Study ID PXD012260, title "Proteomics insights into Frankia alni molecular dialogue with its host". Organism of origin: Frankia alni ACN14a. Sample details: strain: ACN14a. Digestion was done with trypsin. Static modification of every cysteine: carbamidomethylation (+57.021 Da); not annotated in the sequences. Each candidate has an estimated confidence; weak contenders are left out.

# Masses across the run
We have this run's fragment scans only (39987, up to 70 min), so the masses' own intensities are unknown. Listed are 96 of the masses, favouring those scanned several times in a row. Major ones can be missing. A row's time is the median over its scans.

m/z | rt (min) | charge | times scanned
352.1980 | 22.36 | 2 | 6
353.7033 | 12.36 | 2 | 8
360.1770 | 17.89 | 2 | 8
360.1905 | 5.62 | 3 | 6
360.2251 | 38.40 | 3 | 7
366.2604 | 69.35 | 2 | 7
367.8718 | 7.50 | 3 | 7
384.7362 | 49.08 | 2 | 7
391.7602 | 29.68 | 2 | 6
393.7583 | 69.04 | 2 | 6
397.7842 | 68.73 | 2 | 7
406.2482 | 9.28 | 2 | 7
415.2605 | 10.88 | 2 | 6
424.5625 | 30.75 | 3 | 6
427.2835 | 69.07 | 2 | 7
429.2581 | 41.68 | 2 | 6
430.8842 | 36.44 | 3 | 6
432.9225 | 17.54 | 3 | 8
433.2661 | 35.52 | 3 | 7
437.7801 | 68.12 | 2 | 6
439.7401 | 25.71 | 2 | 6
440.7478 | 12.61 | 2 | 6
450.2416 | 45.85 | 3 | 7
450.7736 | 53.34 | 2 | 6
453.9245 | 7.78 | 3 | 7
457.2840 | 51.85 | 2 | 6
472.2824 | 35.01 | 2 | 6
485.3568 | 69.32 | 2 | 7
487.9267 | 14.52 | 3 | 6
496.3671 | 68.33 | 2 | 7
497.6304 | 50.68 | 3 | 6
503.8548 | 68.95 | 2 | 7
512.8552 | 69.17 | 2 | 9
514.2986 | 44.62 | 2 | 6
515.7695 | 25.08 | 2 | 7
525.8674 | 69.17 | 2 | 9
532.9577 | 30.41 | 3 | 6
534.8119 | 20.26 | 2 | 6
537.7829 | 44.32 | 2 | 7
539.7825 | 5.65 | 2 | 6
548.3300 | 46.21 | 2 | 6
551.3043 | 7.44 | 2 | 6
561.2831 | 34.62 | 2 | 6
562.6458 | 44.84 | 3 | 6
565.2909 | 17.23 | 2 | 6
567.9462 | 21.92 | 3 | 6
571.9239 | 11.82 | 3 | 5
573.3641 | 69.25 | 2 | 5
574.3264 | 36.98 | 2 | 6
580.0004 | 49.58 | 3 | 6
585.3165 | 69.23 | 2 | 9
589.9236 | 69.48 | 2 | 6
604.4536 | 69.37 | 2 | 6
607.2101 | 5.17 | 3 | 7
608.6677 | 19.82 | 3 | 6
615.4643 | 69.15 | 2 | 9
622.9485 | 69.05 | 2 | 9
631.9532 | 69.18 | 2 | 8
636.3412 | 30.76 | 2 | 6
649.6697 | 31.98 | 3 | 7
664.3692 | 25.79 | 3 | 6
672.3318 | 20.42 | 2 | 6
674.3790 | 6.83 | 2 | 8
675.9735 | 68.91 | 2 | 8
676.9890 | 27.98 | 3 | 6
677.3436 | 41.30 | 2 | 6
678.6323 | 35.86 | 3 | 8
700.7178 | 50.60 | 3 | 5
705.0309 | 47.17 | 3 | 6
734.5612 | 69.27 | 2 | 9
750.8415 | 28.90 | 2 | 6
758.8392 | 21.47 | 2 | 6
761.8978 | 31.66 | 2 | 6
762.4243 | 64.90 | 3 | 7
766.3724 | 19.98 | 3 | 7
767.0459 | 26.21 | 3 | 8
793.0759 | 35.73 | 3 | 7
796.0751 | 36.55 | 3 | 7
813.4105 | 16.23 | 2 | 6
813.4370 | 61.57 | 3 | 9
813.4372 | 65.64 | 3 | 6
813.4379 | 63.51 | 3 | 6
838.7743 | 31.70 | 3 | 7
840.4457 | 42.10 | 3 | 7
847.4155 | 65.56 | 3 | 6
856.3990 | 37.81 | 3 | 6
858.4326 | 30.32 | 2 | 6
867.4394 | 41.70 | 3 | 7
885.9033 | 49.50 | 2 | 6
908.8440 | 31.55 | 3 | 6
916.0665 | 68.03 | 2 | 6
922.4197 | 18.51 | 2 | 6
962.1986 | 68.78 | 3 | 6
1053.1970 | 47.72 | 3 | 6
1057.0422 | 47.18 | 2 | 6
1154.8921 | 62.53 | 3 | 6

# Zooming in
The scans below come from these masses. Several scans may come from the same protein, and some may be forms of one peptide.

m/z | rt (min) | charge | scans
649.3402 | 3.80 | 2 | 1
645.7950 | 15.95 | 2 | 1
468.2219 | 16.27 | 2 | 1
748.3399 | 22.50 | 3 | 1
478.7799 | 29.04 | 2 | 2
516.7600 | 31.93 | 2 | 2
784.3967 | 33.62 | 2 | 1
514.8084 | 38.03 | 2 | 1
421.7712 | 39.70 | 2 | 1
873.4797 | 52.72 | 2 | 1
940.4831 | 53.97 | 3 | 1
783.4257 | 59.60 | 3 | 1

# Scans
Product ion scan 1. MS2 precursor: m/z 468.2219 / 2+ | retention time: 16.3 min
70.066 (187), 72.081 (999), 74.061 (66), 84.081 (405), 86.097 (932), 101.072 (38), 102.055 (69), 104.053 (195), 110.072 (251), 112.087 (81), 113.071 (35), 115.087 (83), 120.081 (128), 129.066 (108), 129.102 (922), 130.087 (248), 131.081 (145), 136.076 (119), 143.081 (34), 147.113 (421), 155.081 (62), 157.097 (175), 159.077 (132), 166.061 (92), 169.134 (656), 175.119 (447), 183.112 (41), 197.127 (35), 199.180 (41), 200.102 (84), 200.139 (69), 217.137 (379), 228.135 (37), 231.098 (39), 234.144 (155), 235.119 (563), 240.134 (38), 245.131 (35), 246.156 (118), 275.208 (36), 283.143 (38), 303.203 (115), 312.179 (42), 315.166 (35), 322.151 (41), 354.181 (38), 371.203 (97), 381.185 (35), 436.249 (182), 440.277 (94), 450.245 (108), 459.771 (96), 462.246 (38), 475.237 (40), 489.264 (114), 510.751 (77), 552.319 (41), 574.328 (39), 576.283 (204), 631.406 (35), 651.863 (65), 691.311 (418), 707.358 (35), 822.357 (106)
Likeliest peptide: LMDTYHR
Match confidence: 99%
Also possible: nothing close
From: Methyltransferase (FRAAL1391, Q0RQX3)
Explained peaks:
74.061 immonium T
86.097 immonium L/I
104.053 immonium M
110.072 immonium H
112.087 immonium R-NH3
136.076 immonium Y
175.119 y1
217.137 a2
245.131 b2
312.179 y2
475.237 y3
576.283 y4
691.311 y5
822.357 y6

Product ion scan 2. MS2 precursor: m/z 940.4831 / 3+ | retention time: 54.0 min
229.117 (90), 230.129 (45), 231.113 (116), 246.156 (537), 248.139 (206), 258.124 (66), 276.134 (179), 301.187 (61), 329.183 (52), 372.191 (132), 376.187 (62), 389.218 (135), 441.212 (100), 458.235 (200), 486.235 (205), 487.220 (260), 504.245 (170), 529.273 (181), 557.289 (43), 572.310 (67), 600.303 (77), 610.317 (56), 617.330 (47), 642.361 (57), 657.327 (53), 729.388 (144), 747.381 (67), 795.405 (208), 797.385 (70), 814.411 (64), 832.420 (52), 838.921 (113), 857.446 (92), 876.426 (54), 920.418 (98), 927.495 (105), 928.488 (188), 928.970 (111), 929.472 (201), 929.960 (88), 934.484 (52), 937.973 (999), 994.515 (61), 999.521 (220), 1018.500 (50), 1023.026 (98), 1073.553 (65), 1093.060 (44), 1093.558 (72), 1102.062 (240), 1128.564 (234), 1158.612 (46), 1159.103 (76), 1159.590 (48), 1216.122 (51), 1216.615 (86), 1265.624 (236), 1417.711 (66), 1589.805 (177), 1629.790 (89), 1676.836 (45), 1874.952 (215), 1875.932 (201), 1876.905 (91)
Likeliest peptide: QFLDIGTGIPTSPNLHEAAQSIAPDAR
Match confidence: 99%
Also possible: nothing close
From: Methyltransferase (FRAAL1391, Q0RQX3)
Explained peaks:
229.117 internal-LD
246.156 y2
248.139 a2
258.124 b2-H2O
276.134 b2
329.183 internal-QSI
372.191 b3-NH3
376.187 internal-FLD
389.218 b3
441.212 y4-NH3
458.235 y4
486.235 b4-H2O
487.220 b4-NH3
504.245 b4
529.273 y5
600.303 b5-NH3
610.317 internal-PTSPNL
617.330 b5
642.361 y6
657.327 b6-NH3
729.388 y7
795.405 y15++
814.411 b8-H2O
832.420 b8
838.921 y16++
857.446 y8
927.495 b9-H2O
928.488 y9
928.970 y18-H2O++
929.472 y18-H2O++ 13C
934.484 p-H2O+++
937.973 y18++
994.515 y19++
999.521 y10
1023.026 y20++
1073.553 y21++
1093.060 y22-H2O++
1093.558 y22-H2O++ 13C
1102.062 y22++
1128.564 y11
1158.612 y23++
1216.122 y24++
1216.615 y24++ 13C
1265.624 y12
1589.805 y15
1676.836 y16
1874.952 y18

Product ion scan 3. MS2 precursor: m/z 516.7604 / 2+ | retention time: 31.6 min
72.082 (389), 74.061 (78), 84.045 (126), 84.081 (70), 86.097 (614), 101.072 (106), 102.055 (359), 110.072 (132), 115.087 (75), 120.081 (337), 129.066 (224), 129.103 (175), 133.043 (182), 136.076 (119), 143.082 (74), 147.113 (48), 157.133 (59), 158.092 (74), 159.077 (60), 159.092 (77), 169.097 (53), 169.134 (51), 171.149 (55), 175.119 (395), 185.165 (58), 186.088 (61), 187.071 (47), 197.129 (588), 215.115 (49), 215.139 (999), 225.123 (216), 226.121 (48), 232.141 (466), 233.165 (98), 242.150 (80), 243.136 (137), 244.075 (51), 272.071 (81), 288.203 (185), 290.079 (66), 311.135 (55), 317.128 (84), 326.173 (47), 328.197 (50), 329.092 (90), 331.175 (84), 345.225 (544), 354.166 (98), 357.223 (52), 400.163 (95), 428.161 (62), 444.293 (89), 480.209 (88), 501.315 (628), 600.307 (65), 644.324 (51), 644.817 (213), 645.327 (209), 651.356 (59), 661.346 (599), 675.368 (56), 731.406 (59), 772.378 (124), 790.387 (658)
Likeliest peptide: EIECGVLGR
Match confidence: 99%
Also possible: nothing close
From: D-alanine--D-alanine ligase (ddlA, Q0RDM2)
Explained peaks:
72.082 immonium V
84.045 immonium E-H2O
86.097 immonium L/I
102.055 a1
133.043 immonium C(cam)
158.092 y1-NH3
175.119 y1
215.115 y2-NH3
215.139 a2
225.123 b2-H2O
232.141 y2
243.136 b2
272.071 internal-EC-H2O
290.079 internal-EC
317.128 internal-CGV
328.197 y3-NH3
331.175 y6++
345.225 y3
354.166 b3-H2O
444.293 y4
501.315 y5
644.324 y6-NH3
661.346 y6
772.378 y7-H2O
790.387 y7

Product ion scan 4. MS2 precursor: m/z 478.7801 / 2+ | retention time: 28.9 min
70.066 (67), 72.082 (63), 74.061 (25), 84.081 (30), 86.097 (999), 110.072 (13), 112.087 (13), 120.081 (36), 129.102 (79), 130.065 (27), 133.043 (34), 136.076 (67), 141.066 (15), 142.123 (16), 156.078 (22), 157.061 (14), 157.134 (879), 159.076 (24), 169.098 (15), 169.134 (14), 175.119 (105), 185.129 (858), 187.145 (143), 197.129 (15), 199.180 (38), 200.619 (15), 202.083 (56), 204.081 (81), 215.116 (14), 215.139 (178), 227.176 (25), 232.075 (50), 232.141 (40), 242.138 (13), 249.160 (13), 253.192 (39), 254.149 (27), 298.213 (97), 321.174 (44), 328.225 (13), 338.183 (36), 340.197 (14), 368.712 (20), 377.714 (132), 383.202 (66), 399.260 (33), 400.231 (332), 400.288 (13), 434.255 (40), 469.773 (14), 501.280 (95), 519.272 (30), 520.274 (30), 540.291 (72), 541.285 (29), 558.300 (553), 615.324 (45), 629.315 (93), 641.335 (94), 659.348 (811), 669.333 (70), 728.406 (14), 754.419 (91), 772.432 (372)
Likeliest peptide: ALLTGTPAGR
Match confidence: 99%
Also possible: nothing close
From: Methyltransferase (FRAAL1391, Q0RQX3)
Explained peaks:
70.066 immonium P
74.061 immonium T
86.097 immonium L/I
112.087 immonium R-NH3
141.066 internal-TG-H2O
157.134 a2
159.076 internal-TG
169.098 internal-PA
175.119 y1
185.129 b2
187.145 internal-LT-CO
197.129 internal-LT-H2O
199.180 internal-LL-CO
215.116 y2-NH3
215.139 internal-LT
227.176 internal-LL
232.141 y2
242.138 y5-H2O++
298.213 b3
321.174 y7-H2O++
328.225 internal-LLT
377.714 y8-H2O++
383.202 y4-NH3
399.260 b4
400.231 y4
434.255 y9-H2O++
469.773 p-H2O++
501.280 y5
540.291 y6-H2O
558.300 y6
641.335 y7-H2O
659.348 y7
754.419 y8-H2O
772.432 y8

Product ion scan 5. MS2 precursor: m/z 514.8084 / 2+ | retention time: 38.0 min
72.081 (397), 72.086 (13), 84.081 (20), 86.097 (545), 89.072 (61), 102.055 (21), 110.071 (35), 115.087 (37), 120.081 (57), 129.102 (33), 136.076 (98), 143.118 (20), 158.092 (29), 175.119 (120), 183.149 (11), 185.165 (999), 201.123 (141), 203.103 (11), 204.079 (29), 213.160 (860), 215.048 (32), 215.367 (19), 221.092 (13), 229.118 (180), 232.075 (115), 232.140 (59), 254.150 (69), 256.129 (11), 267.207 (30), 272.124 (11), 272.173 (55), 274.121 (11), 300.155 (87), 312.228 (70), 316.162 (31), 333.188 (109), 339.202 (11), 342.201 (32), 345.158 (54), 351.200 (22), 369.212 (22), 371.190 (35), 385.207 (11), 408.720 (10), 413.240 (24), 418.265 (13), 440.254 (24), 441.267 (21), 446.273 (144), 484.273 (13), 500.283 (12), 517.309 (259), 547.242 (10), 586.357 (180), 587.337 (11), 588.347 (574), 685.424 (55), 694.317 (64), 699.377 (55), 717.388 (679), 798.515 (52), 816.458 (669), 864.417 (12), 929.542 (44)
Likeliest peptide: VLVEAAITGR
Match confidence: 99%
Also possible: nothing close
From: D-alanine--D-alanine ligase (ddlA, Q0RDM2)
Explained peaks:
72.081 immonium V
86.097 immonium L/I
102.055 immonium E
158.092 y1-NH3
175.119 y1
185.165 a2
201.123 internal-VE-CO
213.160 b2
229.118 internal-VE
232.140 y2
272.124 internal-EAA
300.155 internal-VEA
312.228 b3
316.162 y3-NH3
333.188 y3
342.201 internal-LVE
371.190 internal-VEAA
385.207 internal-EAAI
413.240 internal-LVEA
441.267 b4
446.273 y4
500.283 y5-NH3
517.309 y5
588.347 y6
699.377 y7-H2O
717.388 y7
816.458 y8
929.542 y9
Another precursor seems to contribute: ACLVPASLAK, charge 2, m/z 515.29; its peaks: b2 232.075, b3 345.158, y4 418.265, y6 586.357, y7 685.424

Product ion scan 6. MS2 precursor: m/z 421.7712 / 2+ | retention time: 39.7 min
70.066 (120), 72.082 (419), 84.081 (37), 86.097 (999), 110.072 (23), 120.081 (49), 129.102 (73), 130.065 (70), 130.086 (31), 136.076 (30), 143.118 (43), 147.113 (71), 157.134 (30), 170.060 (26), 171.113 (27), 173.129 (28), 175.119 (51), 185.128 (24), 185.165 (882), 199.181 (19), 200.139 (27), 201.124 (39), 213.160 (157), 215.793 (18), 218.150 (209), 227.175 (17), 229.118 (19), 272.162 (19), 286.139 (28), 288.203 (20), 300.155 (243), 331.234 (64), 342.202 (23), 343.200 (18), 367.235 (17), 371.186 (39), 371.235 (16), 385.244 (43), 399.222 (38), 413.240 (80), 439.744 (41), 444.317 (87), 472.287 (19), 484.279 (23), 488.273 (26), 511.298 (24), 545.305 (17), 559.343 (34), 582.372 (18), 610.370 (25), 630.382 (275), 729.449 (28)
Likeliest peptide: LVADLIAK
Match confidence: 99%
Also possible: nothing close
From: HTH cro/C1-type domain-containing protein (FRAAL1014, Q0RRY6)
Explained peaks:
72.082 immonium V
84.081 immonium K-NH3
86.097 immonium L/I
129.102 y1-H2O
130.086 y1-NH3
143.118 internal-VA-CO
147.113 y1
157.134 internal-IA-CO
171.113 internal-VA
185.128 internal-IA
185.165 a2
199.181 internal-LI-CO
200.139 y2-H2O
201.124 y2-NH3
213.160 b2
218.150 y2
227.175 internal-LI
229.118 internal-DL
286.139 internal-VAD
300.155 internal-ADL
331.234 y3
342.202 internal-DLI
399.222 b4
413.240 internal-ADLI
444.317 y4
559.343 y5
630.382 y6
729.449 y7

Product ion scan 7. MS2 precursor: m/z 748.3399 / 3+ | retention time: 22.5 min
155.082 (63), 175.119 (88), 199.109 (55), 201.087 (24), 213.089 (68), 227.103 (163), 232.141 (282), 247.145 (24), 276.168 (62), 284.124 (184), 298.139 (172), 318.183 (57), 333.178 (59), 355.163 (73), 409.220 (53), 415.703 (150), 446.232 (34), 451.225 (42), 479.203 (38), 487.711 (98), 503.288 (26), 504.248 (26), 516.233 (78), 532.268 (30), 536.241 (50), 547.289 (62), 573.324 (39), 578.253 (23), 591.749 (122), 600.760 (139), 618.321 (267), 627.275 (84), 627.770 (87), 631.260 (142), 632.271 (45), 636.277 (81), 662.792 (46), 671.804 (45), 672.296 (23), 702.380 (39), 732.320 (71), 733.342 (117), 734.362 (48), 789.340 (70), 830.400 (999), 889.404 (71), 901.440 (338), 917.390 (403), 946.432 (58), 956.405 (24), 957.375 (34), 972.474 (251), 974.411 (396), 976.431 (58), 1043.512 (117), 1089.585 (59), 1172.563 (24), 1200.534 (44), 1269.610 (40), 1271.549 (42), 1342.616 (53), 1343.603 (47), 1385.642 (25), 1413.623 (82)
Likeliest peptide: RGCAADTGQGPEAAAPDATVDGR
Match confidence: 99%
Also possible: nothing close
From: HTH cro/C1-type domain-containing protein (FRAAL1014, Q0RRY6)
Explained peaks:
155.082 internal-GP
175.119 y1
199.109 internal-PE-CO
201.087 internal-EA
213.089 internal-PD
227.103 internal-PE
232.141 y2
284.124 internal-GPE
298.139 internal-PEA
355.163 internal-GPEA
415.703 y8++
446.232 y4
451.225 y9++
479.203 b10-NH3++
487.711 b10++
516.233 b5
536.241 b11++
547.289 y5
591.749 b12-H2O++
600.760 b12++
618.321 y6
627.275 b13-H2O++
627.770 b13-NH3++
631.260 b6
636.277 b13++
662.792 b14-H2O++
671.804 b14++
732.320 b7
733.342 y7
789.340 b8
830.400 y8
901.440 y9
917.390 b9
956.405 b10-H2O
957.375 b10-NH3
972.474 y10
974.411 b10
1043.512 y11
1172.563 y12
1269.610 y13
1271.549 b13
1413.623 b15

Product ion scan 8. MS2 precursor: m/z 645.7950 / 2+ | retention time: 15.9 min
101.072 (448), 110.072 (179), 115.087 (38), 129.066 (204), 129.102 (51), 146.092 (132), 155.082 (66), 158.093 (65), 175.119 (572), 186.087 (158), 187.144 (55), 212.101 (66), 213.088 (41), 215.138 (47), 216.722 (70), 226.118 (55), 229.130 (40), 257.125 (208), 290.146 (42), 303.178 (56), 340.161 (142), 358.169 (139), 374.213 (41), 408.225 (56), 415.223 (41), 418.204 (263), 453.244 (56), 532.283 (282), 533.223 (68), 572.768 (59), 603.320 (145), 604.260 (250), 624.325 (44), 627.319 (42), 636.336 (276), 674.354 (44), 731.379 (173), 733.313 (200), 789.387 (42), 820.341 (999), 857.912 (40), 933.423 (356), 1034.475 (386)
Likeliest peptide: AGQTLSEADQDR
Match confidence: 90%
Also possible: nothing close
From: D-alanine--D-alanine ligase (ddlA, Q0RDM2)
Explained peaks:
101.072 a2
129.066 b2
158.093 y1-NH3
175.119 y1
186.087 internal-GQ
187.144 internal-TL-CO
215.138 internal-TL
229.130 a3
257.125 b3
290.146 y2
340.161 b4-H2O
358.169 b4
418.204 y3
453.244 b5-H2O
533.223 y4
572.768 y10-H2O++
604.260 y5
733.313 y6
820.341 y7
933.423 y8
1034.475 y9

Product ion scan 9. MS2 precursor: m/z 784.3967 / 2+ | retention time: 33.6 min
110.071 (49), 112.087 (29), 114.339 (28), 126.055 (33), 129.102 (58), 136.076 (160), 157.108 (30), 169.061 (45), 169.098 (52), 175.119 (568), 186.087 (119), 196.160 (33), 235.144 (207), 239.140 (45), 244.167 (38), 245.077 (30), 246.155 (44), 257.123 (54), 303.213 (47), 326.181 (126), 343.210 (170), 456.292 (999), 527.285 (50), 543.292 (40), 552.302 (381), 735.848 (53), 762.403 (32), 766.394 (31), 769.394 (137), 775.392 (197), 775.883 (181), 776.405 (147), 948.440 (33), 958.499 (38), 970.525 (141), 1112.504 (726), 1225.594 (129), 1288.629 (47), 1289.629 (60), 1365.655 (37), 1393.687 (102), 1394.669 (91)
Likeliest peptide: YVSDQTRFDIPAR
Match confidence: 90%
Also possible: nothing close
From: D-alanine--D-alanine ligase (ddlA, Q0RDM2)
Explained peaks:
112.087 immonium R-NH3
136.076 immonium Y
157.108 y1-H2O
169.098 internal-PA
175.119 y1
235.144 a2
246.155 y2
326.181 y3-NH3
343.210 y3
456.292 y4
543.292 y9-H2O++
552.302 y9++
775.392 p-H2O++
775.883 p-NH3++
958.499 y8-NH3
1112.504 b9
1225.594 b10
1288.629 y11-NH3
1289.629 y11-NH3 13C
1393.687 b12

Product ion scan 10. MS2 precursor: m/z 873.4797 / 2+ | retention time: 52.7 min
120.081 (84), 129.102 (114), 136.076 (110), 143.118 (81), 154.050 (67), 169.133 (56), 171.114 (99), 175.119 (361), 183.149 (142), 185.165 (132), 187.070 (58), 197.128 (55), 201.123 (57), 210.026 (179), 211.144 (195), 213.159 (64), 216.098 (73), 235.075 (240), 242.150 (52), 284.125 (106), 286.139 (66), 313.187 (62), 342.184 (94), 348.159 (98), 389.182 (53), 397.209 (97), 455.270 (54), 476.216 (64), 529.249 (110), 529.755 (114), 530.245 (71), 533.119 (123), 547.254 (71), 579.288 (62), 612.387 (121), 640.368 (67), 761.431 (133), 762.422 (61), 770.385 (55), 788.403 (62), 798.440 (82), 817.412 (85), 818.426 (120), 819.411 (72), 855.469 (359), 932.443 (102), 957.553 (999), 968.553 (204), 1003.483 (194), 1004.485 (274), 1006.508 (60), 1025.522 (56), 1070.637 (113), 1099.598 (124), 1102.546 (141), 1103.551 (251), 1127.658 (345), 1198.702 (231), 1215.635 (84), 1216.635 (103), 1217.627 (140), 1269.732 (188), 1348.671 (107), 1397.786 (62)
Likeliest peptide: SM[+15.9949]LQAAGLPVGPYAVVR isolated at M+1
Match confidence: 99%
Also possible: nothing close
From: D-alanine--D-alanine ligase (ddlA, Q0RDM2)
Explained peaks:
136.076 immonium Y
175.119 y1
235.075 b2
242.150 internal-AGL
313.187 internal-LQA
348.159 b3
389.182 internal-M[+15.9949]LQ
476.216 b4
529.249 b5-H2O
547.254 b5
761.431 y7
770.385 b8-H2O
788.403 b8
957.553 y9
1070.637 y10
1127.658 y11
1198.702 y12
1269.732 y13
1397.786 y14

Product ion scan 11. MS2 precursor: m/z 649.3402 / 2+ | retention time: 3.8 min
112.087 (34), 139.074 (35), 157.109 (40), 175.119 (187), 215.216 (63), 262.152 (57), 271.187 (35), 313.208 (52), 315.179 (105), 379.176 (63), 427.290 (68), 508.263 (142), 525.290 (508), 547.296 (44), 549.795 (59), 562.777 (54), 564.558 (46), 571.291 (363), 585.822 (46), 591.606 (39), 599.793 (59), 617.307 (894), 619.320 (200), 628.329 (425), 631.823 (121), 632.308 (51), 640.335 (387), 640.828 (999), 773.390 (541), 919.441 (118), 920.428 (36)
Likeliest peptide: RRPDPERESR
Match confidence: 99%
Also possible: nothing close
From: HTH cro/C1-type domain-containing protein (FRAAL1014, Q0RRY6)
Explained peaks:
112.087 immonium R-NH3
157.109 y1-H2O
175.119 y1
262.152 y2
313.208 b2
508.263 b4-NH3
525.290 b4
547.296 y4
562.777 y9-NH3++
571.291 y9++
640.335 p-H2O++
640.828 p-NH3++
773.390 y6

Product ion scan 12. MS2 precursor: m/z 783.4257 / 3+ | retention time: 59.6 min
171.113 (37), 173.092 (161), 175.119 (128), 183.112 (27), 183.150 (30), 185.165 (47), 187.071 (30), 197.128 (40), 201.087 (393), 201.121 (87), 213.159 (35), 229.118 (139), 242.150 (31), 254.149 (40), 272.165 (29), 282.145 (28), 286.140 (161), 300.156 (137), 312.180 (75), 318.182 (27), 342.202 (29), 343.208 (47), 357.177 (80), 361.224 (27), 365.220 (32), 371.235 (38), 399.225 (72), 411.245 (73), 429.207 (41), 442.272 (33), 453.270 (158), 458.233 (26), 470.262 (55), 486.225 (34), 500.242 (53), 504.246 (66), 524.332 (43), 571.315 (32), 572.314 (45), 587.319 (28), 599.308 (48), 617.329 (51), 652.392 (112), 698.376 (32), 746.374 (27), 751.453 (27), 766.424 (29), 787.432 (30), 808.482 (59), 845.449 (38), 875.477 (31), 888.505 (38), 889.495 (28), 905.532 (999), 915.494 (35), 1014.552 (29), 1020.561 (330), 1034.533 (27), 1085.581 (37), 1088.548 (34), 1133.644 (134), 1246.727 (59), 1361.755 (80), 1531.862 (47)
Likeliest peptide: AEVEGLFAGLDLIDPGVQIVHR
Match confidence: 99%
Also possible: nothing close
From: Methyltransferase (FRAAL1391, Q0RQX3)
Explained peaks:
171.113 internal-GL
173.092 a2
175.119 y1
185.165 internal-IV-CO
187.071 internal-EG
201.087 b2
213.159 internal-IV
229.118 internal-EV
242.150 internal-QI
254.149 internal-PGV
282.145 b3-H2O
286.140 internal-VEG
300.156 b3
312.180 y2
318.182 y5-NH3++
342.202 internal-LDL
357.177 internal-AGLD
399.225 internal-VEGL
411.245 y3
453.270 y8++
486.225 b5
524.332 y4
599.308 b6
652.392 y5
746.374 b7
751.453 y6
808.482 y7
888.505 y8-NH3
905.532 y8
1020.561 y9
1133.644 y10
1246.727 y11
1361.755 y12
1531.862 y14

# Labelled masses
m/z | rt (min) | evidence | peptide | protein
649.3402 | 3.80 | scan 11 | RRPDPERESR | HTH cro/C1-type domain-containing protein (Q0RRY6)
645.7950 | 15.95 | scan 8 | AGQTLSEADQDR | ddlA
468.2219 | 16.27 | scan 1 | LMDTYHR | Methyltransferase (Q0RQX3)
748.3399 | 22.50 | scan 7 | RGCAADTGQGPEAAAPDATVDGR | HTH cro/C1-type domain-containing protein (Q0RRY6)
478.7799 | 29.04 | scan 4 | ALLTGTPAGR | Methyltransferase (Q0RQX3)
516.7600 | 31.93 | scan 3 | EIECGVLGR | ddlA
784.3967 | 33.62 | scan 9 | YVSDQTRFDIPAR | ddlA
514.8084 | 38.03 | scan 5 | VLVEAAITGR | ddlA
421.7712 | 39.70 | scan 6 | LVADLIAK | HTH cro/C1-type domain-containing protein (Q0RRY6)
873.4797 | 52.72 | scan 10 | SM[+15.9949]LQAAGLPVGPYAVVR isolated at M+1 | ddlA
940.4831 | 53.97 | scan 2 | QFLDIGTGIPTSPNLHEAAQSIAPDAR | Methyltransferase (Q0RQX3)
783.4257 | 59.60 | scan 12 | AEVEGLFAGLDLIDPGVQIVHR | Methyltransferase (Q0RQX3)

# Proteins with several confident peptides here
- Scans 1, 2, 4 and 12: 4 peptides of Methyltransferase (FRAAL1391, Q0RQX3). These scans cover residues 55-81, 97-106, 187-193 and 204-225 of its 250 residues.
- Scans 3, 5, 8, 9 and 10: 5 peptides of D-alanine--D-alanine ligase (ddlA, Q0RDM2). These scans cover residues 154-182, 223-241 and 270-282 of its 367 residues.
- Scans 6, 7 and 11: 3 peptides of HTH cro/C1-type domain-containing protein (FRAAL1014, Q0RRY6). These scans cover residues 74-83, 105-112 and 208-230 of its 371 residues.